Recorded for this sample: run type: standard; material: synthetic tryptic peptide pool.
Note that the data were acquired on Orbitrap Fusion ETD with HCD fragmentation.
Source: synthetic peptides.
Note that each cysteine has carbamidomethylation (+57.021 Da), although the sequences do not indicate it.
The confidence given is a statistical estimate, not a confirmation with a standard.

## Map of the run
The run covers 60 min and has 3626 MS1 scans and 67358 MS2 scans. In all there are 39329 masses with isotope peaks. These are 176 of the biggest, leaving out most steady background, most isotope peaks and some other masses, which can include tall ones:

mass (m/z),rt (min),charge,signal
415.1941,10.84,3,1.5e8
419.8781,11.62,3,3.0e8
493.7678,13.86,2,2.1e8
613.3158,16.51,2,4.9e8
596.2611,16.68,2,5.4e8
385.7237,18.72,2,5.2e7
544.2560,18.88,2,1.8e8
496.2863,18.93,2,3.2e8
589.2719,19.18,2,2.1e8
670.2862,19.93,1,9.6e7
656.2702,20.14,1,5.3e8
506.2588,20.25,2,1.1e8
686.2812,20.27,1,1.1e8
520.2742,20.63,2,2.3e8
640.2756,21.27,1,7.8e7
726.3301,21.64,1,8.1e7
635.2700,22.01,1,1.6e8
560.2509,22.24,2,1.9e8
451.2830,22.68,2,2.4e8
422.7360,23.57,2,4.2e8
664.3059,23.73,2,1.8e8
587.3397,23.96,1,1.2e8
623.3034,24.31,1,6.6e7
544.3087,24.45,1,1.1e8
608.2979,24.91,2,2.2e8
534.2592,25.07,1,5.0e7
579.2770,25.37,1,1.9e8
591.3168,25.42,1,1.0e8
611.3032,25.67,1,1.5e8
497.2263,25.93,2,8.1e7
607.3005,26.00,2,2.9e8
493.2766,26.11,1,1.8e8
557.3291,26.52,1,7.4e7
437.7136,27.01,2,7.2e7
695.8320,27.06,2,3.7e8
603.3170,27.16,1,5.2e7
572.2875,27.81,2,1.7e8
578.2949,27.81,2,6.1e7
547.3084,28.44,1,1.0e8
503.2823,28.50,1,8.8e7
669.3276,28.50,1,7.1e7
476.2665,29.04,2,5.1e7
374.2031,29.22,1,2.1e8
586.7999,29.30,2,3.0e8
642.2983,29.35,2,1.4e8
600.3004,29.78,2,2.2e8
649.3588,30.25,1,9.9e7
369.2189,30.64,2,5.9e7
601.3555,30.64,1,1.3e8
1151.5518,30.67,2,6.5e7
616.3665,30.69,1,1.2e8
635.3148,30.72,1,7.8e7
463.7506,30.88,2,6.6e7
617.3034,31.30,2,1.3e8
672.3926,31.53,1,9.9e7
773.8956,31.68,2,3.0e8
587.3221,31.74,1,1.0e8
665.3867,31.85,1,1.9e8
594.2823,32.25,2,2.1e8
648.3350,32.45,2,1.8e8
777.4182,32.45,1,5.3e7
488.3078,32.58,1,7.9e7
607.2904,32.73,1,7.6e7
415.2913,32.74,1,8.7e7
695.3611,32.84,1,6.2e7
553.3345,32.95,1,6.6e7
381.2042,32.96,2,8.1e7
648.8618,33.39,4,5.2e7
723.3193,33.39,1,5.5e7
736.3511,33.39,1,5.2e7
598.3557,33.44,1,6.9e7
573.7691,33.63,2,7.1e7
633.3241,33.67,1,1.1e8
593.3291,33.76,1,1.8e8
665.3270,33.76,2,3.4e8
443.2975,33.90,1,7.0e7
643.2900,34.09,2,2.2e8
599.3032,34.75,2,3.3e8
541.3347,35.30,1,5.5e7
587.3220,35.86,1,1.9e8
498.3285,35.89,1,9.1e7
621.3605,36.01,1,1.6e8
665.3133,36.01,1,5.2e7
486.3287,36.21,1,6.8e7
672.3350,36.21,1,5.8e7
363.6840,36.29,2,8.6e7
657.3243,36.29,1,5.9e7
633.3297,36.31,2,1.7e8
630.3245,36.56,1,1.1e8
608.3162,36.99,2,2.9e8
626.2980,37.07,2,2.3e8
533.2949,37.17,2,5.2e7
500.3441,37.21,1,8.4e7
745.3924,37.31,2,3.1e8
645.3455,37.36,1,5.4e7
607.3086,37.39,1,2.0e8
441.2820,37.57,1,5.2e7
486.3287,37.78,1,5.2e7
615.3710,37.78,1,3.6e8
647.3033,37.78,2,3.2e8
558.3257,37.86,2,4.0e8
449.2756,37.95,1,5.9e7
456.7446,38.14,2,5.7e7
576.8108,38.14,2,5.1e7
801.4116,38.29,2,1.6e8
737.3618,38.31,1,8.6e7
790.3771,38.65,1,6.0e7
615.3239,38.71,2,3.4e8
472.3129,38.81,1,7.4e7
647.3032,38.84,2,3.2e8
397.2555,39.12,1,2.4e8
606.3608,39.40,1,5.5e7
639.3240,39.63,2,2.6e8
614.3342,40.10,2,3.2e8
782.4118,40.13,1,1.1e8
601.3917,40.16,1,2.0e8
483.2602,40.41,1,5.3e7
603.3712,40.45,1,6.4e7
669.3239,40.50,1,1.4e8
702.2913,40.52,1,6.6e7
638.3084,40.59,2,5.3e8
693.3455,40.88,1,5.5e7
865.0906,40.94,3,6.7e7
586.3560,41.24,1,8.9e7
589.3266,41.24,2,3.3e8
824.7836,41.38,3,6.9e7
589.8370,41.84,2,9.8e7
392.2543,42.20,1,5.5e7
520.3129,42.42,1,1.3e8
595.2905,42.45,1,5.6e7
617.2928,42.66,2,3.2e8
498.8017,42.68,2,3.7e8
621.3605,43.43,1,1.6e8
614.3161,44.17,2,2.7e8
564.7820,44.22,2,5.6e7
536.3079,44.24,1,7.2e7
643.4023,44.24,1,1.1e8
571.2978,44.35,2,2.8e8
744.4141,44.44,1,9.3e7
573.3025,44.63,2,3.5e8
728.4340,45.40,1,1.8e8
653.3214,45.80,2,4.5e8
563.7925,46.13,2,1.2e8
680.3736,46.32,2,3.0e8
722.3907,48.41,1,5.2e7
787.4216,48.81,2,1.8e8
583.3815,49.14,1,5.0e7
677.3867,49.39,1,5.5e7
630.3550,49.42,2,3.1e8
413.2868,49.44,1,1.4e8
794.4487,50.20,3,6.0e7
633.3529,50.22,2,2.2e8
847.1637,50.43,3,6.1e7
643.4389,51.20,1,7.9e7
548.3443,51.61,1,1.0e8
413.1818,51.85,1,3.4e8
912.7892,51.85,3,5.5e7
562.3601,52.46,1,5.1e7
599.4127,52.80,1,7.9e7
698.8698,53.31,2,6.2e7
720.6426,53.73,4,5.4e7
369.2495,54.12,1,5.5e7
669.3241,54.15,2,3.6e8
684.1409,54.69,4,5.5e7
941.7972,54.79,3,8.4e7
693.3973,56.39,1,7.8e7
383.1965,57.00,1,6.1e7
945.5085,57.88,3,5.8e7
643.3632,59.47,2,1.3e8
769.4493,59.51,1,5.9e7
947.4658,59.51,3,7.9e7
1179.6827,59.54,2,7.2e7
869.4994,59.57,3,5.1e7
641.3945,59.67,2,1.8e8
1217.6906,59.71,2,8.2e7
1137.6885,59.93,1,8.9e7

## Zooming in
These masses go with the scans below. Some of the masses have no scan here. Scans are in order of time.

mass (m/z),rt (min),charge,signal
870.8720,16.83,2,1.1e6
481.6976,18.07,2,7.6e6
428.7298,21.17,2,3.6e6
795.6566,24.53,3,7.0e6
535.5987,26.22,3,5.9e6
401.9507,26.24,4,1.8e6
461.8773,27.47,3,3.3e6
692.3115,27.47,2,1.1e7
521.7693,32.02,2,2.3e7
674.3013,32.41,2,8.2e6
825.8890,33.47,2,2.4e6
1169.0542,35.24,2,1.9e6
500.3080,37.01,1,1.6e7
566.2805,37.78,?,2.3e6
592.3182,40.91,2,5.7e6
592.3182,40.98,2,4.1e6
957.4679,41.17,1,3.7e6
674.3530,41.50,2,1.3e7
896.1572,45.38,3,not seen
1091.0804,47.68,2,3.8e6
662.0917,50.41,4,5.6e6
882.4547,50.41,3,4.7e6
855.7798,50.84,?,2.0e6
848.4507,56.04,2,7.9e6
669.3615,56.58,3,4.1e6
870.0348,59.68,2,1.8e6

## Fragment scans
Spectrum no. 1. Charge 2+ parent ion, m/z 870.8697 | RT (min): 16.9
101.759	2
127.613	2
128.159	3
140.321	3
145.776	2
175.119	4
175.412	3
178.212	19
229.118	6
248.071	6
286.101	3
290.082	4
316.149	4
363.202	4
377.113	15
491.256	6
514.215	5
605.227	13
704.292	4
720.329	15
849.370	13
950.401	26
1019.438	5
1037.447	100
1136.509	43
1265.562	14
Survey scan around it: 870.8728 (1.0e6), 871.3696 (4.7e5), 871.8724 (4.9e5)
Sequence: LDSCEVSTENDQSTR - confident
Fragment assignments:
* 175.119 = y1
* 229.118 = b2
* 248.071 = int(SC)
* 290.082 = int(CE)
* 316.149 = b3
* 363.202 = y3
* 377.113 = int(SCE)
* 491.256 = y4
* 605.227 = b5
* 704.292 = b6
* 720.329 = y6
* 849.370 = y7
* 1019.438 = y9-H2O
* 1037.447 = y9
* 1136.509 = y10
* 1265.562 = y11

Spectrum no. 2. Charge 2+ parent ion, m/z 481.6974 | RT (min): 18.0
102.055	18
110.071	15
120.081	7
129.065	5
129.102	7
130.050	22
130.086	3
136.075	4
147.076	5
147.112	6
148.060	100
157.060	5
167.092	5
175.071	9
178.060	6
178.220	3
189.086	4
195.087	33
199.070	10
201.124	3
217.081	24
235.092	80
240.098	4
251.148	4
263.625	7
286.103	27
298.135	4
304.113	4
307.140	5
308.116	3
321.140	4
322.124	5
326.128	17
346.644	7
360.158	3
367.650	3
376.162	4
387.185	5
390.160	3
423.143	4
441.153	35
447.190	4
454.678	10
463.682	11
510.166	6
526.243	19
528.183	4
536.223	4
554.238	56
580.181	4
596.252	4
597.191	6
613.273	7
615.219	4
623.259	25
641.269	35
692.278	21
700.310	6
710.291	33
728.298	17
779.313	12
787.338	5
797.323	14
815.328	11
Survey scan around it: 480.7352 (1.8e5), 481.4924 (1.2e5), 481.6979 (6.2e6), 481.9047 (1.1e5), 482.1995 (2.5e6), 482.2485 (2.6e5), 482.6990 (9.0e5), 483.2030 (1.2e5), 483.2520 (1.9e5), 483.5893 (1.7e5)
Sequence: GHMDLSSSE - confident
Fragment assignments:
* 102.055 = E immonium
* 110.071 = H immonium
* 130.050 = y1-H2O
* 147.076 = int(SS-CO)
* 148.060 = y1
* 157.060 = int(SS-H2O)
* 167.092 = a2
* 175.071 = int(SS)
* 195.087 = b2
* 201.124 = int(LS)
* 217.081 = y2-H2O
* 235.092 = y2
* 298.135 = a3
* 304.113 = y3-H2O
* 308.116 = b3-H2O
* 321.140 = b6++
* 322.124 = y3
* 326.128 = b3
* 360.158 = int(MDL)
* 423.143 = b4-H2O
* 441.153 = b4
* 447.190 = int(MDLS)
* 526.243 = a5
* 536.223 = b5-H2O
* 554.238 = b5
* 613.273 = a6
* 623.259 = b6-H2O
* 641.269 = b6
* 700.310 = a7
* 710.291 = b7-H2O
* 728.298 = b7
* 787.338 = a8
* 797.323 = b8-H2O
* 815.328 = b8

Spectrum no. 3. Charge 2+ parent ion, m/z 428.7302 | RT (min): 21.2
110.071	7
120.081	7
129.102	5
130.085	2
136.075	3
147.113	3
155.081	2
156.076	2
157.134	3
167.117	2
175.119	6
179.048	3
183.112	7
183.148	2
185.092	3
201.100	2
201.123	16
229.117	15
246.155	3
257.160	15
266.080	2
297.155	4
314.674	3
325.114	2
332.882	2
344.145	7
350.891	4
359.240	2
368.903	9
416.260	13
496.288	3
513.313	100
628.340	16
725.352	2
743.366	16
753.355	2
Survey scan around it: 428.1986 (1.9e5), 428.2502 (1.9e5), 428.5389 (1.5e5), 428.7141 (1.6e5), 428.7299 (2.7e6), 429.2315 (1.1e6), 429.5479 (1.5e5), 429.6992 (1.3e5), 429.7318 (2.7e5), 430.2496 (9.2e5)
Sequence: LDDPGLAR - confident
Fragment assignments:
* 155.081 = int(PG)
* 175.119 = y1
* 201.123 = a2
* 229.117 = b2
* 246.155 = y2
* 257.160 = y5++
* 314.674 = y6++
* 344.145 = b3
* 359.240 = y3
* 416.260 = y4
* 496.288 = y5-NH3
* 513.313 = y5
* 628.340 = y6
* 725.352 = y7-H2O
* 743.366 = y7

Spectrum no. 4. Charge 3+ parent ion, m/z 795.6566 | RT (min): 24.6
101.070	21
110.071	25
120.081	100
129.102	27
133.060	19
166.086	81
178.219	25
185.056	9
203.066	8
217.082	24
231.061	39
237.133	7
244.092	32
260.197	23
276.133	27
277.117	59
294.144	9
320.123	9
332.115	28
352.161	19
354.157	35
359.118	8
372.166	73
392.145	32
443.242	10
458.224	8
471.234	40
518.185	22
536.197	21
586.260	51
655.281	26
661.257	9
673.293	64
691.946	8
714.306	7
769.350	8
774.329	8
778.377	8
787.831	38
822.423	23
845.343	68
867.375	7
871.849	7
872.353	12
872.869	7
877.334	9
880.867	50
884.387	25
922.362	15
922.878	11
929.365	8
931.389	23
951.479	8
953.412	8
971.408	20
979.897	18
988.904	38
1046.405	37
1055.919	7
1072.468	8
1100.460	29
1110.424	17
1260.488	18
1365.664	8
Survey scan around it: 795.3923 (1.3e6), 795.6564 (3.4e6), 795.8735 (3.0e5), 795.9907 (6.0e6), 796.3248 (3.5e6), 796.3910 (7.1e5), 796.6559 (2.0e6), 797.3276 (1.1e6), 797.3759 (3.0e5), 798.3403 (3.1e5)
Sequence: FSHVDSPNSECKGEDATDDQF - confident
Fragment assignments:
* 101.070 = Q immonium
* 110.071 = H immonium
* 120.081 = F immonium
* 166.086 = y1
* 185.056 = int(DS-H2O)
* 203.066 = int(DS)
* 217.082 = int(SE)
* 231.061 = int(DD)
* 237.133 = int(HV)
* 244.092 = int(DQ)
* 276.133 = y2-H2O
* 277.117 = y2-NH3
* 294.144 = y2
* 352.161 = int(HVD)
* 354.157 = b3-H2O
* 359.118 = int(DDQ)
* 372.166 = b3
* 392.145 = y3-NH3
* 443.242 = a4
* 471.234 = b4
* 586.260 = b5
* 655.281 = b6-H2O
* 673.293 = b6
* 714.306 = b13-H2O++
* 787.831 = b14++
* 845.343 = b15++
* 871.849 = b16-H2O++
* 872.353 = b16-NH3++
* 872.869 = b16-NH3++ iso1
* 880.867 = b16++
* 884.387 = b8
* 922.878 = b17-NH3++
* 931.389 = b17++
* 953.412 = b9-H2O
* 979.897 = b18-H2O++
* 988.904 = b18++
* 1046.405 = b19++
* 1072.468 = a10
* 1100.460 = b10
* 1260.488 = b11

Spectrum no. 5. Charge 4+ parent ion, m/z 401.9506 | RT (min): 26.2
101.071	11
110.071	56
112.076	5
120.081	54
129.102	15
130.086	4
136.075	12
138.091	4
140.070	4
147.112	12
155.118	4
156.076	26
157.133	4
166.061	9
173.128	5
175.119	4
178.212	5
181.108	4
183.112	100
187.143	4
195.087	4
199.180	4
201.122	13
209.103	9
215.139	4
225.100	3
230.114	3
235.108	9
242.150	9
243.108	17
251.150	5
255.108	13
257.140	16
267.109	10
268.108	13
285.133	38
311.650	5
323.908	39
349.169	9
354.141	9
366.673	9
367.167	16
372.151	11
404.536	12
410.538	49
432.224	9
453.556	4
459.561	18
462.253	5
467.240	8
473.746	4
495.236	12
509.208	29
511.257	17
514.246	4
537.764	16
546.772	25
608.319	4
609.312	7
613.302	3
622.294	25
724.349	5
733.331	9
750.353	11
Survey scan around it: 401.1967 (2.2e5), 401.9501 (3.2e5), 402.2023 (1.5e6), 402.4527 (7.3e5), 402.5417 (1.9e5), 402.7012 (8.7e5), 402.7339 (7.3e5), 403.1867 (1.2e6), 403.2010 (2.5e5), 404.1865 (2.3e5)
Sequence: EVFHAGTLQIHESH - confident
Fragment assignments:
* 101.071 = Q immonium
* 110.071 = H immonium
* 120.081 = F immonium
* 156.076 = y1
* 181.108 = int(HA-CO)
* 187.143 = int(TL-CO)
* 201.122 = a2
* 209.103 = int(HA)
* 215.139 = int(TL)
* 225.100 = y2-H2O
* 230.114 = int(AGT)
* 242.150 = int(LQ)
* 243.108 = y2
* 251.150 = int(IH)
* 255.108 = y4++
* 257.140 = int(FH-CO)
* 267.109 = int(HE)
* 285.133 = int(FH)
* 311.650 = y5++
* 354.141 = y3-H2O
* 366.673 = y6-H2O++
* 367.167 = y6-NH3++
* 372.151 = y3
* 410.538 = y11+++
* 432.224 = y7++
* 459.561 = y12+++
* 473.746 = y8-H2O++
* 495.236 = b4-H2O
* 509.208 = y4
* 511.257 = y9++
* 537.764 = y10-H2O++
* 546.772 = y10++
* 608.319 = b11-H2O++
* 622.294 = y5
* 724.349 = b7-H2O
* 733.331 = y6-NH3
* 750.353 = y6

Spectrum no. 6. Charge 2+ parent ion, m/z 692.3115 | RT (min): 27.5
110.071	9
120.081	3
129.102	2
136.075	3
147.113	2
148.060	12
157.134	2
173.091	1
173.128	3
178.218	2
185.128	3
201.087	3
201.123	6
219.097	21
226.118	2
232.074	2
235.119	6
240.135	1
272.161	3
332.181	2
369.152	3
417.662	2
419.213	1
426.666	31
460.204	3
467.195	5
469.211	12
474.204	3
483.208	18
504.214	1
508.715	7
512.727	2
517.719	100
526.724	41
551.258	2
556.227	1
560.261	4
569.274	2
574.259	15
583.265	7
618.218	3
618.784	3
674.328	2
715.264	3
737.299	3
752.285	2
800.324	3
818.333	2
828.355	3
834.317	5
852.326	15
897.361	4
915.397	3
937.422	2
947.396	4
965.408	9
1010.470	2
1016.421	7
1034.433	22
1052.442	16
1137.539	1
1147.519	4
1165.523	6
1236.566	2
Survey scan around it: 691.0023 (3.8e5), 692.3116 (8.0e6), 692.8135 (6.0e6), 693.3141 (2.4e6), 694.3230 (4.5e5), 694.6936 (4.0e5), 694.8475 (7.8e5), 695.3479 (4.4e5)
Sequence: HPSHDYDISLAE - confident
Fragment assignments:
* 110.071 = H immonium
* 136.075 = Y immonium
* 148.060 = y1
* 157.134 = int(LA-CO)
* 173.128 = int(IS-CO)
* 185.128 = int(LA)
* 201.087 = y2-H2O
* 201.123 = int(IS)
* 219.097 = y2
* 235.119 = b2
* 272.161 = int(SLA)
* 332.181 = y3
* 369.152 = b6++
* 417.662 = b7-H2O++
* 419.213 = y4
* 426.666 = b7++
* 474.204 = b8-H2O++
* 483.208 = b8++
* 517.719 = b9-H2O++
* 526.724 = b9++
* 556.227 = b5-H2O
* 583.265 = b10++
* 618.784 = b11++
* 715.264 = int(PSHDYD)
* 737.299 = b6
* 834.317 = b7-H2O
* 852.326 = b7
* 937.422 = a8
* 947.396 = b8-H2O
* 965.408 = b8
* 1034.433 = b9-H2O
* 1052.442 = b9
* 1137.539 = a10
* 1147.519 = b10-H2O
* 1165.523 = b10
* 1236.566 = b11

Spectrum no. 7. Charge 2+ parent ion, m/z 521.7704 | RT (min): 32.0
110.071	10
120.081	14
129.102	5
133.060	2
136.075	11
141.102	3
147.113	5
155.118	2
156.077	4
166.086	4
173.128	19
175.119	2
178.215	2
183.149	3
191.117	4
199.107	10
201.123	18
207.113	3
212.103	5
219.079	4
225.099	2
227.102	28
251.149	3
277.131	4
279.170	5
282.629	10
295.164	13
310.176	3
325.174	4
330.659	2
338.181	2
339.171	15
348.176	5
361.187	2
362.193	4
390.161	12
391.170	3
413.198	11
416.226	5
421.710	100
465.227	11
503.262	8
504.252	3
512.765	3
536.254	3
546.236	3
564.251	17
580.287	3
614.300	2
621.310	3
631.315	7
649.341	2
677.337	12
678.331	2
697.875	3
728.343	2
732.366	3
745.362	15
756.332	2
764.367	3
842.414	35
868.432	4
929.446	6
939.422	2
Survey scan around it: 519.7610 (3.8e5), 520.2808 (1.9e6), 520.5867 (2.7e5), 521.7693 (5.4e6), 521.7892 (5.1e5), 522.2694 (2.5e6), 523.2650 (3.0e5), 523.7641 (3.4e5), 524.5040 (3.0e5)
Sequence: LSPNQSHLF - confident
Fragment assignments:
* 110.071 = H immonium
* 120.081 = F immonium
* 166.086 = y1
* 173.128 = a2
* 201.123 = b2
* 212.103 = int(PN)
* 225.099 = int(SH)
* 251.149 = int(HL)
* 279.170 = y2
* 338.181 = int(SHL)
* 413.198 = y7-NH3++
* 416.226 = y3
* 421.710 = y7++
* 465.227 = y8++
* 503.262 = y4
* 512.765 = p-H2O++
* 564.251 = int(PNQSH)
* 631.315 = y5
* 677.337 = int(PNQSHL)
* 678.331 = int(PNQSHL) iso1
* 745.362 = y6
* 764.367 = b7
* 842.414 = y7
* 929.446 = y8

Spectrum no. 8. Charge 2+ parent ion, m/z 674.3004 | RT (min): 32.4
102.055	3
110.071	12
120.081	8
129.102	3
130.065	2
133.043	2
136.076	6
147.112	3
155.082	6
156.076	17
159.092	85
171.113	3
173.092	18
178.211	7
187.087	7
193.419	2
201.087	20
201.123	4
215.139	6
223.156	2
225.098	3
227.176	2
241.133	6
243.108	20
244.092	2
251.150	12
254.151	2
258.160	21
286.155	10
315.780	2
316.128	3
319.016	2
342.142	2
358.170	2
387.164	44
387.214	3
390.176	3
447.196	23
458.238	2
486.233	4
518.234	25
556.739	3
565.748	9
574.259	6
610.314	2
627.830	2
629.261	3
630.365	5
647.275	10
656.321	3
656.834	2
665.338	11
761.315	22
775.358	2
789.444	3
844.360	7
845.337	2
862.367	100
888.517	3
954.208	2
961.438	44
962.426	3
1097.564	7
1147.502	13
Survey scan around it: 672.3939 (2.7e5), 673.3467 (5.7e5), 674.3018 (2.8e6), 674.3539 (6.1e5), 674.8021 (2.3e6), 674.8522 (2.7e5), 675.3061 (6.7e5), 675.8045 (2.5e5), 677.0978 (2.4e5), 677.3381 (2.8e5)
Sequence: AEWVTNEAGFSH - confident
Fragment assignments:
* 102.055 = E immonium
* 110.071 = H immonium
* 120.081 = F immonium
* 156.076 = y1
* 159.092 = W immonium
* 173.092 = a2
* 201.087 = b2
* 201.123 = int(VT)
* 225.098 = y2-H2O
* 243.108 = y2
* 244.092 = int(NE)
* 258.160 = int(WV-CO)
* 286.155 = int(WV)
* 316.128 = int(EW)
* 387.164 = b3
* 390.176 = y3
* 447.196 = y4
* 458.238 = a4
* 486.233 = b4
* 518.234 = y5
* 565.748 = y10-NH3++
* 574.259 = y10++
* 629.261 = y6-H2O
* 647.275 = y6
* 761.315 = y7
* 844.360 = y8-H2O
* 845.337 = y8-NH3
* 862.367 = y8
* 961.438 = y9
* 962.426 = y9 iso1
* 1147.502 = y10

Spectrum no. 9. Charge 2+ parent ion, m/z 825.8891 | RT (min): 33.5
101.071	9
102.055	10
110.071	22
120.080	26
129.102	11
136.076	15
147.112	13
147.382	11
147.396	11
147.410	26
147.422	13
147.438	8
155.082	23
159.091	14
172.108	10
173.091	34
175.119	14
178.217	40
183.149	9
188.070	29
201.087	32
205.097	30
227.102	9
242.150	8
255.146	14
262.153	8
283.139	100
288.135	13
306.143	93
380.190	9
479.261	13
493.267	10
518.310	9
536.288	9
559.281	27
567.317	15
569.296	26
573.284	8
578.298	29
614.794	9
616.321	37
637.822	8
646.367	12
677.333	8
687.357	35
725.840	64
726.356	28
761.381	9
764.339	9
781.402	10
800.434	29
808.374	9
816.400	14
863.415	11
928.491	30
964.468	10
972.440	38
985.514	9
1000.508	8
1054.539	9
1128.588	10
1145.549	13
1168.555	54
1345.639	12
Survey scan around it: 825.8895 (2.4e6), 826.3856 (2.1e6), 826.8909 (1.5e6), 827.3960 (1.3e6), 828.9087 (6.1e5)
Sequence: AEPGQPVHALQGCTW - confident
Fragment assignments:
* 101.071 = Q immonium
* 102.055 = E immonium
* 110.071 = H immonium
* 159.091 = W immonium
* 173.091 = a2
* 201.087 = b2
* 205.097 = y1
* 283.139 = int(PGQ)
* 288.135 = y2-H2O
* 306.143 = y2
* 380.190 = int(PGQP)
* 479.261 = int(PGQPV)
* 518.310 = int(PVHAL)
* 616.321 = int(PGQPVH)
* 646.367 = int(PVHALQ)
* 677.333 = y12++
* 725.840 = y13++
* 764.339 = y6
* 816.400 = b8
* 972.440 = y8
* 1000.508 = b10
* 1128.588 = b11
* 1168.555 = y10
* 1345.639 = b13

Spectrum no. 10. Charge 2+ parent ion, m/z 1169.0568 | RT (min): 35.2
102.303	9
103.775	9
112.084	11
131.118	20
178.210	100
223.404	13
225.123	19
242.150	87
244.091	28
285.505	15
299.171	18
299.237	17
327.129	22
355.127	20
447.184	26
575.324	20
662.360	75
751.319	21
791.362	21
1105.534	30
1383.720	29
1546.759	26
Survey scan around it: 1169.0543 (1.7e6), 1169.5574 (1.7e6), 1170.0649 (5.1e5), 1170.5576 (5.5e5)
Sequence: LQPVHSPSSSLSYYSSGLQDGAG - probable
Fragment assignments:
* 225.123 = b2-NH3
* 242.150 = b2
* 244.091 = int(QD)
* 299.171 = int(GLQ)
* 327.129 = int(YY)
* 447.184 = y5
* 575.324 = b5
* 662.360 = b6
* 791.362 = y9
* 1383.720 = b13
* 1546.759 = b14

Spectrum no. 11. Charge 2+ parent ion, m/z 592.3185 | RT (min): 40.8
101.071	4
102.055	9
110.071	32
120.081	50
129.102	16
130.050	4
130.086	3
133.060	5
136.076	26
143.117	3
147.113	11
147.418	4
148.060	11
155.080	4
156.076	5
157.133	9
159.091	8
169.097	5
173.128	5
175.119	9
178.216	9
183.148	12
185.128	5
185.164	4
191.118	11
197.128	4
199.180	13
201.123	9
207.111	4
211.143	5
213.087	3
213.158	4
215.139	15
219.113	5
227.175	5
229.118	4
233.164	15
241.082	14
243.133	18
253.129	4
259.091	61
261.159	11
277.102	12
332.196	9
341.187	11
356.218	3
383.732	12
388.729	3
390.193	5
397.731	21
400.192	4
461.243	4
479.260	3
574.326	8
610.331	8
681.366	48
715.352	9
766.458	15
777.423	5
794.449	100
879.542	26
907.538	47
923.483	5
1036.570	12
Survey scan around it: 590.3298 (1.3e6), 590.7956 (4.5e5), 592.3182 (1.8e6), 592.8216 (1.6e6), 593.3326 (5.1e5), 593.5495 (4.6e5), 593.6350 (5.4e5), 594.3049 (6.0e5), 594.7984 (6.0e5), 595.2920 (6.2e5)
Sequence: QRDPLALIEE - confident
Fragment assignments:
* 101.071 = a1
* 102.055 = E immonium
* 130.050 = y1-H2O
* 148.060 = y1
* 157.133 = int(LA-CO)
* 183.148 = int(PL-CO)
* 185.128 = int(LA)
* 199.180 = int(LI-CO)
* 211.143 = int(PL)
* 213.087 = int(DP)
* 215.139 = int(IE-CO)
* 227.175 = int(LI)
* 243.133 = int(IE)
* 259.091 = y2-H2O
* 277.102 = y2
* 341.187 = b6++
* 356.218 = int(LIE)
* 388.729 = b7-H2O++
* 390.193 = y3
* 397.731 = b7++
* 400.192 = b3
* 610.331 = b5
* 681.366 = b6
* 766.458 = a7
* 777.423 = b7-NH3
* 794.449 = b7
* 879.542 = a8
* 907.538 = b8
* 1036.570 = b9

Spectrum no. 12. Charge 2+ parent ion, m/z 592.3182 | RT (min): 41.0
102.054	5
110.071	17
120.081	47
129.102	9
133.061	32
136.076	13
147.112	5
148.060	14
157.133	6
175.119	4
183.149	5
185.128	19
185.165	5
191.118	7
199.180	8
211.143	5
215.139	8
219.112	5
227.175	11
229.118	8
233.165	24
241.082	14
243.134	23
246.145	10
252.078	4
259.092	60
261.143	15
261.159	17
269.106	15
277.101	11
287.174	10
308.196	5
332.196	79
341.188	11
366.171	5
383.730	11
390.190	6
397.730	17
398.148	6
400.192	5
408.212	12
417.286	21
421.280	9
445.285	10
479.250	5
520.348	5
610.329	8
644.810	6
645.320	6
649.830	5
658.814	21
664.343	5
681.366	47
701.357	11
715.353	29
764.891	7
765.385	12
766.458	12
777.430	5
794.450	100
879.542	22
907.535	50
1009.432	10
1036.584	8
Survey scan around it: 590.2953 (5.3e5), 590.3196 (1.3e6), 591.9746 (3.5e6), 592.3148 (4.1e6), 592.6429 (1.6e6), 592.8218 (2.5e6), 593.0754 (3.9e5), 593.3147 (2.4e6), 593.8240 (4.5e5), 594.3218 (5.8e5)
The same precursor as scan 11 and at about the same time. The peaks in common include scan 11's b6++, b7, b7++, b8, b9, y1, y2 and y3.
Sequence: QRDPLALIEE - confident
Fragment assignments:
* 102.054 = E immonium
* 148.060 = y1
* 259.092 = y2-H2O
* 277.101 = y2
* 341.188 = b6++
* 390.190 = y3
* 397.730 = b7++
* 400.192 = b3
* 610.329 = b5
* 664.343 = b6-NH3
* 681.366 = b6
* 766.458 = a7
* 777.430 = b7-NH3
* 794.450 = b7
* 879.542 = a8
* 907.535 = b8
* 1036.584 = b9

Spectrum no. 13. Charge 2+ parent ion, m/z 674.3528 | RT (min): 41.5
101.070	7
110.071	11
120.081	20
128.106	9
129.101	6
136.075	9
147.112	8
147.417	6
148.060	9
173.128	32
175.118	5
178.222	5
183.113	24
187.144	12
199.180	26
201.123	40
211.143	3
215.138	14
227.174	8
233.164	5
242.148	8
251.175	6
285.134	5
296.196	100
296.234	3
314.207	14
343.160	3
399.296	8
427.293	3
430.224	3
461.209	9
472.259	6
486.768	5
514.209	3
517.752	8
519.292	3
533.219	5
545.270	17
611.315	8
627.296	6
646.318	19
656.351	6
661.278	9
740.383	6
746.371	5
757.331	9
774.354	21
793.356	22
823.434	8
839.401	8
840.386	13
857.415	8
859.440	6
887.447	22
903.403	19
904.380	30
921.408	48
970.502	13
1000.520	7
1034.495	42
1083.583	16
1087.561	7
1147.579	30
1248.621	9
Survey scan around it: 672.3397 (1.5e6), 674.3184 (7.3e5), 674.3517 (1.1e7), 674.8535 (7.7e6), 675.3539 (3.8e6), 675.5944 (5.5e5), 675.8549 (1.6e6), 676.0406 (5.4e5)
Sequence: VTLIQM(+15.99)THFLE - confident
Fragment assignments:
* 101.070 = Q immonium
* 110.071 = H immonium
* 120.081 = F immonium
* 148.060 = y1
* 173.128 = a2
* 183.113 = b2-H2O
* 187.144 = int(TL-CO)
* 199.180 = int(LI-CO)
* 201.123 = b2
* 215.138 = int(TL)
* 227.174 = int(LI)
* 242.148 = int(IQ)
* 285.134 = int(HF)
* 296.196 = b3-H2O
* 314.207 = b3
* 399.296 = a4
* 427.293 = b4
* 461.209 = y7++
* 514.209 = int(QM(+15.99)TH)
* 517.752 = y8++
* 533.219 = int(M(+15.99)THF)
* 545.270 = y4
* 646.318 = y5
* 793.356 = y6
* 857.415 = y7-CH4SO
* 903.403 = y7-H2O
* 904.380 = y7-NH3
* 921.408 = y7
* 970.502 = y8-CH4SO
* 1034.495 = y8
* 1083.583 = y9-CH4SO
* 1087.561 = b9
* 1147.579 = y9
* 1248.621 = y10

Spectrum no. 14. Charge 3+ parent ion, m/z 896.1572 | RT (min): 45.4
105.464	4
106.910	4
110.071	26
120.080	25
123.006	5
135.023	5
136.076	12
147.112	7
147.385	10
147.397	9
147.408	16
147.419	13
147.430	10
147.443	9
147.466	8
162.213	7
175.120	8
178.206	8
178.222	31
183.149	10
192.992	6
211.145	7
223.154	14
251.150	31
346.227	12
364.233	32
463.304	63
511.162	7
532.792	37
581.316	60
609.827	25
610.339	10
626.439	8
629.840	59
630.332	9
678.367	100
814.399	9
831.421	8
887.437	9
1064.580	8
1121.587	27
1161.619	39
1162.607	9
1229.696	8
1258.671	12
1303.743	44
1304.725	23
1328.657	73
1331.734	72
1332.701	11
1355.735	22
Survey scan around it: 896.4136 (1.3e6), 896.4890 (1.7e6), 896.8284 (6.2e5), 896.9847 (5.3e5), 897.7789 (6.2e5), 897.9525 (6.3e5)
Sequence: LNERAETPPLPIPPPPPDIQPLER - probable
Fragment assignments:
* 175.120 = y1
* 183.149 = int(PL-CO)
* 211.145 = int(PL)
* 532.792 = y9++
* 581.316 = y10++
* 609.827 = b11++
* 610.339 = b11++ iso1
* 629.840 = y11++
* 630.332 = y11++ iso1
* 678.367 = y12++
* 814.399 = b7
* 1064.580 = y9
* 1121.587 = b10
* 1161.619 = y10
* 1162.607 = y10 iso1
* 1258.671 = y11
* 1303.743 = a12
* 1304.725 = a12 iso1
* 1331.734 = b12
* 1355.735 = y12

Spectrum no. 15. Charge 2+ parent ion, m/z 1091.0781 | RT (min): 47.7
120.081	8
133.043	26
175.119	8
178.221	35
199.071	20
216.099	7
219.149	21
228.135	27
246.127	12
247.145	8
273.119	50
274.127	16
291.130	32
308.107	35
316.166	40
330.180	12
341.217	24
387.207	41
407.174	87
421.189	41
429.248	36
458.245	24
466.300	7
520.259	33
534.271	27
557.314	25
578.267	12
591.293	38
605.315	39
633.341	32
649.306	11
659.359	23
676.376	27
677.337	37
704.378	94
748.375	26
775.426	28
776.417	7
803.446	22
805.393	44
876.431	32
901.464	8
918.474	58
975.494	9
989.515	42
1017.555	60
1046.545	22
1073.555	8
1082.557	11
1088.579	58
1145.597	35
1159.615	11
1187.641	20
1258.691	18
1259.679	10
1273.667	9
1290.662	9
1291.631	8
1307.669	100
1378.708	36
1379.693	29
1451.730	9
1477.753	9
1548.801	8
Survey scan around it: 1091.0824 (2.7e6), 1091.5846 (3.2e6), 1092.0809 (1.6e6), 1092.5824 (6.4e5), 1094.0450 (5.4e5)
Sequence: VFCLLAVAPGAHSQVQLVQSG - confident
Fragment assignments:
* 120.081 = F immonium
* 133.043 = C(cam) immonium
* 219.149 = a2
* 247.145 = b2
* 273.119 = y3-H2O
* 274.127 = y3-H2O iso1
* 291.130 = y3
* 341.217 = int(VQL)
* 387.207 = int(CLL)
* 407.174 = b3
* 421.189 = int(FCL)
* 458.245 = int(CLLA)
* 520.259 = b4
* 534.271 = int(FCLL)
* 578.267 = int(PGAHSQ)
* 633.341 = b5
* 676.376 = a6
* 704.378 = b6
* 803.446 = b7
* 1082.557 = y10
* 1307.669 = y13
* 1378.708 = y14
* 1379.693 = y14 iso1
* 1451.730 = b14
* 1548.801 = y16

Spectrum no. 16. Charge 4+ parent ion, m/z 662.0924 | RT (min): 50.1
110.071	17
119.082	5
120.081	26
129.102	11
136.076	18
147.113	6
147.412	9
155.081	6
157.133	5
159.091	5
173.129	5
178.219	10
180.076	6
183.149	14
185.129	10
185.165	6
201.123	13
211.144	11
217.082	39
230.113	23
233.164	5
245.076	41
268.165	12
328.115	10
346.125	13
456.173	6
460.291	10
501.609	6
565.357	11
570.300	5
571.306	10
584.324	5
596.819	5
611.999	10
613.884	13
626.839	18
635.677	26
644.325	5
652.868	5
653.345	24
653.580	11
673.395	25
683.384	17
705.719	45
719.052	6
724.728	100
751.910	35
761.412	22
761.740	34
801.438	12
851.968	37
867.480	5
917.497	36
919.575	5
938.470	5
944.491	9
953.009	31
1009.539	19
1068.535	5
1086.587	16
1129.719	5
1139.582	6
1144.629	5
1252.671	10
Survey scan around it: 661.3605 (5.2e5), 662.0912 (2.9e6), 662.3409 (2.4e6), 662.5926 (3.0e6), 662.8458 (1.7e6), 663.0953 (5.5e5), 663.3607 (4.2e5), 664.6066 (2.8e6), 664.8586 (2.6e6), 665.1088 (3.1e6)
Sequence: DETQGPLAMTVHLLANSGHGSLLQR - confident
Fragment assignments:
* 110.071 = H immonium
* 155.081 = int(GP)
* 157.133 = int(LA-CO)
* 173.129 = int(TV-CO)
* 183.149 = int(PL-CO)
* 185.129 = int(LA)
* 201.123 = int(TV)
* 211.144 = int(PL)
* 217.082 = a2
* 230.113 = int(TQ)
* 245.076 = b2
* 268.165 = int(GPL)
* 328.115 = b3-H2O
* 346.125 = b3
* 456.173 = b4-H2O
* 501.609 = y14+++
* 570.300 = y11++
* 611.999 = y17+++
* 626.839 = y12++
* 635.677 = y18+++
* 673.395 = y6
* 683.384 = y13++
* 705.719 = y20+++
* 724.728 = y21+++
* 751.910 = y14++
* 801.438 = y15++
* 851.968 = y16++
* 867.480 = y8
* 917.497 = y17++
* 944.491 = y18-NH3++
* 953.009 = y18++
* 1009.539 = y19++
* 1068.535 = y10
* 1086.587 = y21++
* 1139.582 = y11
* 1252.671 = y12

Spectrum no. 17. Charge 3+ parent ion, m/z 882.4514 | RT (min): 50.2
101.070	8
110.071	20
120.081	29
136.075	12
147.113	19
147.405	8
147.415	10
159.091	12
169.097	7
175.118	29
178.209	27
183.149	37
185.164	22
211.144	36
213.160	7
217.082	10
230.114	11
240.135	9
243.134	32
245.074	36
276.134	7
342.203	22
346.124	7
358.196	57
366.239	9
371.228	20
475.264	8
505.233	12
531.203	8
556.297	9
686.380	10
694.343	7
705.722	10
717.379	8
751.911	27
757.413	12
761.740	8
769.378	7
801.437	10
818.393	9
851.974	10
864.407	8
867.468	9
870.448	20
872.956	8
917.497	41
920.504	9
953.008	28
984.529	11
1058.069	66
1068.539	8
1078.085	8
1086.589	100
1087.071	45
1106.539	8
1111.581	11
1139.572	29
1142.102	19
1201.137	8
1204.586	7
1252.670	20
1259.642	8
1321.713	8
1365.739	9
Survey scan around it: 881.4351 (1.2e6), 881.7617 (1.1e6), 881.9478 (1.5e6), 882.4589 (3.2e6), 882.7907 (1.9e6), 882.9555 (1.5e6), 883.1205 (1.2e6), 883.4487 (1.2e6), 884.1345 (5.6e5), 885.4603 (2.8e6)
The same neutral mass as scan 16, in a different charge state and at about the same time. The peaks in common include scan 16's y11, y12, y14++, y15++, y16++, y17++, y18++ and y21++.
Sequence: DETQGPLAMTVHLLANSGHGSLLQR - confident
Fragment assignments:
* 101.070 = Q immonium
* 110.071 = H immonium
* 175.118 = y1
* 183.149 = int(PL-CO)
* 211.144 = int(PL)
* 217.082 = a2
* 230.114 = int(TQ)
* 245.074 = b2
* 346.124 = b3
* 371.228 = int(GSLL)
* 531.203 = b5
* 751.911 = y14++
* 801.437 = y15++
* 851.974 = y16++
* 867.468 = y8
* 917.497 = y17++
* 953.008 = y18++
* 1058.069 = y20++
* 1068.539 = y10
* 1078.085 = y21-NH3++
* 1086.589 = y21++
* 1106.539 = b22-H2O++
* 1139.572 = y11
* 1142.102 = y22-NH3++
* 1201.137 = y23++
* 1252.670 = y12
* 1365.739 = y13

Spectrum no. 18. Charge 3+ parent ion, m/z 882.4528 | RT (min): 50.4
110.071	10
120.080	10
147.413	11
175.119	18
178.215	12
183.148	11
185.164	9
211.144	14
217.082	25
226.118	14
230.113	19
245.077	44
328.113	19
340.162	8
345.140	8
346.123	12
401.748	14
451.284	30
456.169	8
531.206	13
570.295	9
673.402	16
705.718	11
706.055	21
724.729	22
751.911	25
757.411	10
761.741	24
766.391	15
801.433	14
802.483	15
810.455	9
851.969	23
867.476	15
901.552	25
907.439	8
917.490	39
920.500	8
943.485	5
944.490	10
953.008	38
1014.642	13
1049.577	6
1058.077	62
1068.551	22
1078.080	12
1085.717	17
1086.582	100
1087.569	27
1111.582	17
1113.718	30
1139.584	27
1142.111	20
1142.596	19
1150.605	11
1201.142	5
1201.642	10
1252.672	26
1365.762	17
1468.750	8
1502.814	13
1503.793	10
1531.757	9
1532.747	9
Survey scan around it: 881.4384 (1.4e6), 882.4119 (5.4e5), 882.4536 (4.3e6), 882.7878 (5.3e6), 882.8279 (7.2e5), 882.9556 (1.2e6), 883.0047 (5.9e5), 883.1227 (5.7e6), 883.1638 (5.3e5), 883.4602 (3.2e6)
The same neutral mass as scan 16, at another charge and at about the same time. The peaks in common include that scan's y11, y11++, y12, y14++, y16++, y17++, y18++ and y21++.
Sequence: DETQGPLAMTVHLLANSGHGSLLQR - confident
Fragment assignments:
* 110.071 = H immonium
* 175.119 = y1
* 183.148 = int(PL-CO)
* 211.144 = int(PL)
* 217.082 = a2
* 230.113 = int(TQ)
* 245.077 = b2
* 328.113 = b3-H2O
* 346.123 = b3
* 456.169 = b4-H2O
* 531.206 = b5
* 570.295 = y11++
* 673.402 = y6
* 751.911 = y14++
* 810.455 = y7
* 851.969 = y16++
* 867.476 = y8
* 917.490 = y17++
* 944.490 = y18-NH3++
* 953.008 = y18++
* 1058.077 = y20++
* 1068.551 = y10
* 1078.080 = y21-NH3++
* 1086.582 = y21++
* 1139.584 = y11
* 1142.111 = y22-NH3++
* 1142.596 = y22-NH3++ iso1
* 1150.605 = y22++
* 1201.142 = y23++
* 1201.642 = y23++ iso1
* 1252.672 = y12
* 1365.762 = y13
* 1502.814 = y14
* 1503.793 = y14 iso1

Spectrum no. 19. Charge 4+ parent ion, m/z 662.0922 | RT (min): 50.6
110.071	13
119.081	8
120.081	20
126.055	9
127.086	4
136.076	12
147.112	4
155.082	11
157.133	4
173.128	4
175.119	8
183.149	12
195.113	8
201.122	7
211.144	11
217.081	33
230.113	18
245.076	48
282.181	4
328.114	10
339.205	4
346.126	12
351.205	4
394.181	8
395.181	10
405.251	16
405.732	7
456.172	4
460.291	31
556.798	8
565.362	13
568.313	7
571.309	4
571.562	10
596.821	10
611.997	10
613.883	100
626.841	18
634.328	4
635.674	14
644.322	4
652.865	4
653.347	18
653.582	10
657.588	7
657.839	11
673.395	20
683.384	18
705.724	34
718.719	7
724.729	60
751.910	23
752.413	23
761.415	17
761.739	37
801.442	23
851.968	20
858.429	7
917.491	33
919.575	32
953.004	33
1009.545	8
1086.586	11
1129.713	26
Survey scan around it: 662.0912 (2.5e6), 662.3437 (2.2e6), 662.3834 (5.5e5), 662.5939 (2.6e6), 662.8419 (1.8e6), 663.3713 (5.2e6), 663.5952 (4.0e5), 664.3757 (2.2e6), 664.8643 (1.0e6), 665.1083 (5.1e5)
The same precursor as scan 16 and at about the same time. Recurring here: that scan's y17++, y17+++, y18++, y18+++, y19++, y20+++, y21++ and y21+++.
Sequence: DETQGPLAMTVHLLANSGHGSLLQR - confident
Fragment assignments:
* 110.071 = H immonium
* 127.086 = int(GP-CO)
* 155.082 = int(GP)
* 173.128 = int(TV-CO)
* 175.119 = y1
* 183.149 = int(PL-CO)
* 201.122 = int(TV)
* 211.144 = int(PL)
* 217.081 = a2
* 230.113 = int(TQ)
* 245.076 = b2
* 282.181 = int(PLA)
* 328.114 = b3-H2O
* 339.205 = int(GPLA)
* 346.126 = b3
* 405.732 = y7++
* 456.172 = b4-H2O
* 568.313 = y16+++
* 611.997 = y17+++
* 626.841 = y12++
* 635.674 = y18+++
* 657.588 = p-H2O++++
* 657.839 = p-NH3++++
* 673.395 = y6
* 683.384 = y13++
* 705.724 = y20+++
* 724.729 = y21+++
* 751.910 = y14++
* 752.413 = y14++ iso1
* 801.442 = y15++
* 851.968 = y16++
* 917.491 = y17++
* 953.004 = y18++
* 1009.545 = y19++
* 1086.586 = y21++

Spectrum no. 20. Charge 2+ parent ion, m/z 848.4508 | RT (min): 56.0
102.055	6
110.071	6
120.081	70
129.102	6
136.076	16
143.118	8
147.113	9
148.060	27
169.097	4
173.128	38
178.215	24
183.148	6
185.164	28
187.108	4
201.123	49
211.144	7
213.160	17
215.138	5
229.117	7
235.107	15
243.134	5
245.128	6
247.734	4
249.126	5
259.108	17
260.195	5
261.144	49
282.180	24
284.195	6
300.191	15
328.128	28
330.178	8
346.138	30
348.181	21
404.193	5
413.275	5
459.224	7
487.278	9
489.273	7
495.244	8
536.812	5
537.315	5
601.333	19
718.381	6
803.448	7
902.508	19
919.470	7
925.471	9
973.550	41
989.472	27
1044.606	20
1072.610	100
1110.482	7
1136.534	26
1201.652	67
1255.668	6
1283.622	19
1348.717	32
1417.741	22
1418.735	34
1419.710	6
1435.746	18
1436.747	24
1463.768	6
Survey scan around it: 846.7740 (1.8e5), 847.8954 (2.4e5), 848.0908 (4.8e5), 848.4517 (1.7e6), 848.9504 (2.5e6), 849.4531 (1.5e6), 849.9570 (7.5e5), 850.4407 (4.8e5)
Sequence: GLLTFRDVAVEFSLE - confident
Fragment assignments:
* 102.055 = E immonium
* 120.081 = F immonium
* 143.118 = a2
* 148.060 = y1
* 173.128 = int(SL-CO)
* 201.123 = int(SL)
* 215.138 = int(LT)
* 229.117 = int(VE)
* 235.107 = int(FS)
* 243.134 = y2-H2O
* 249.126 = int(TF)
* 261.144 = y2
* 284.195 = b3
* 348.181 = y3
* 487.278 = b9++
* 495.244 = y4
* 536.812 = b10++
* 537.315 = b10++ iso1
* 601.333 = b11++
* 718.381 = b13++
* 803.448 = b7
* 902.508 = b8
* 973.550 = b9
* 1044.606 = a10
* 1072.610 = b10
* 1201.652 = b11
* 1348.717 = b12
* 1417.741 = b13-H2O
* 1418.735 = b13-NH3
* 1435.746 = b13
* 1436.747 = b13 iso1

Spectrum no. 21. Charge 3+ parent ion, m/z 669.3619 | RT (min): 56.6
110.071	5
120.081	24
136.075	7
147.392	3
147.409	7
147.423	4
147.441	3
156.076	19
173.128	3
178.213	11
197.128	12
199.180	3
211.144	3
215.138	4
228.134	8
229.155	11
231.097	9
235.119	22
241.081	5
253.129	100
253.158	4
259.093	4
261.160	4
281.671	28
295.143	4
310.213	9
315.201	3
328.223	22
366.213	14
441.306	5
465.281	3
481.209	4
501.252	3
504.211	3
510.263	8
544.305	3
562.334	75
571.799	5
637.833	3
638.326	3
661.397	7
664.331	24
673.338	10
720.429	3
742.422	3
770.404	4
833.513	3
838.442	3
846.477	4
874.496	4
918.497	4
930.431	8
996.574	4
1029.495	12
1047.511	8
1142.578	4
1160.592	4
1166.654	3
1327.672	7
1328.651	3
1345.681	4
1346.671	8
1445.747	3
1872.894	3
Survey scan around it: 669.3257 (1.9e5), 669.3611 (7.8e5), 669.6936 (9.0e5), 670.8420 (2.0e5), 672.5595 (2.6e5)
Sequence: EESGFLREVLNAVPVLPH - confident
Fragment assignments:
* 110.071 = H immonium
* 120.081 = F immonium
* 156.076 = y1
* 197.128 = int(VP)
* 211.144 = int(LP)
* 228.134 = int(LN)
* 231.097 = a2
* 235.119 = y2-H2O
* 241.081 = b2-H2O
* 253.129 = y2
* 259.093 = b2
* 261.160 = int(FL)
* 281.671 = y5++
* 310.213 = int(PVL)
* 366.213 = y3
* 465.281 = y4
* 562.334 = y5
* 571.799 = b10-H2O++
* 661.397 = y6
* 664.331 = b12-H2O++
* 673.338 = b12++
* 720.429 = y13-NH3++
* 846.477 = y8
* 874.496 = y16++
* 930.431 = b8-H2O
* 1029.495 = b9-H2O
* 1047.511 = b9
* 1142.578 = b10-H2O
* 1160.592 = b10
* 1327.672 = b12-H2O
* 1328.651 = b12-NH3
* 1345.681 = b12

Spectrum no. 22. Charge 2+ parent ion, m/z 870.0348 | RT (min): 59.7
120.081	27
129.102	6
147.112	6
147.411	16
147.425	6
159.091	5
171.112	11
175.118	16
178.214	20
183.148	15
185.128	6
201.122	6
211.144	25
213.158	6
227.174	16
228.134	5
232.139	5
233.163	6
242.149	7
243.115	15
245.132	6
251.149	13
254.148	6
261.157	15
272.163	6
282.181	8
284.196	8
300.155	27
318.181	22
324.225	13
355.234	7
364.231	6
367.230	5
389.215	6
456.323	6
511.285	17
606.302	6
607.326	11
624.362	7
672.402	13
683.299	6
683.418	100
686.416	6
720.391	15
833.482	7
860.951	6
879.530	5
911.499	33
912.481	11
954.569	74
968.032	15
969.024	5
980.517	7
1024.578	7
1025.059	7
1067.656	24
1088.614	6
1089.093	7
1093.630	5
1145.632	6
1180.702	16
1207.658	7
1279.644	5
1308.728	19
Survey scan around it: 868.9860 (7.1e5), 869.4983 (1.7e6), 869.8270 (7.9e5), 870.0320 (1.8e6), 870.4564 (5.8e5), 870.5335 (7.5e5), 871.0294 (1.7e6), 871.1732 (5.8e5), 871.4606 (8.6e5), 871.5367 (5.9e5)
Sequence: AVFLQLLPLLLSRAQG - probable
Fragment assignments:
* 120.081 = F immonium
* 171.112 = b2
* 318.181 = b3
* 324.225 = int(LLP)
* 355.234 = int(LQL)
* 389.215 = int(FLQ)
* 672.402 = b6
* 954.569 = y9
* 1067.656 = y10

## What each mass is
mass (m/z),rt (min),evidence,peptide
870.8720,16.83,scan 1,LDSCEVSTENDQSTR
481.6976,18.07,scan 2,GHMDLSSSE
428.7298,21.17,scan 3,LDDPGLAR
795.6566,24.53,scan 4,FSHVDSPNSECKGEDATDDQF
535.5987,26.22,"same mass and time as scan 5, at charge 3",EVFHAGTLQIHESH
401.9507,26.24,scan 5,EVFHAGTLQIHESH
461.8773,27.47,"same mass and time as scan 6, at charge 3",HPSHDYDISLAE
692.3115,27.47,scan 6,HPSHDYDISLAE
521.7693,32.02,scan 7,LSPNQSHLF
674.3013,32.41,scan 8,AEWVTNEAGFSH
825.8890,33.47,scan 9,AEPGQPVHALQGCTW
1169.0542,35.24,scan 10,LQPVHSPSSSLSYYSSGLQDGAG
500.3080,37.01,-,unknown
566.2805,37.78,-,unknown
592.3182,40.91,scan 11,QRDPLALIEE
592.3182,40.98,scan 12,QRDPLALIEE
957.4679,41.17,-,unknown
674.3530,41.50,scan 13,VTLIQM(+15.99)THFLE
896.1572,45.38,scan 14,LNERAETPPLPIPPPPPDIQPLER
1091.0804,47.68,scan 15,VFCLLAVAPGAHSQVQLVQSG
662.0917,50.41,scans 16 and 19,DETQGPLAMTVHLLANSGHGSLLQR
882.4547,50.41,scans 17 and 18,DETQGPLAMTVHLLANSGHGSLLQR
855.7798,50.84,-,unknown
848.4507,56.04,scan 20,GLLTFRDVAVEFSLE
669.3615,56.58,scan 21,EESGFLREVLNAVPVLPH
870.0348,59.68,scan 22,AVFLQLLPLLLSRAQG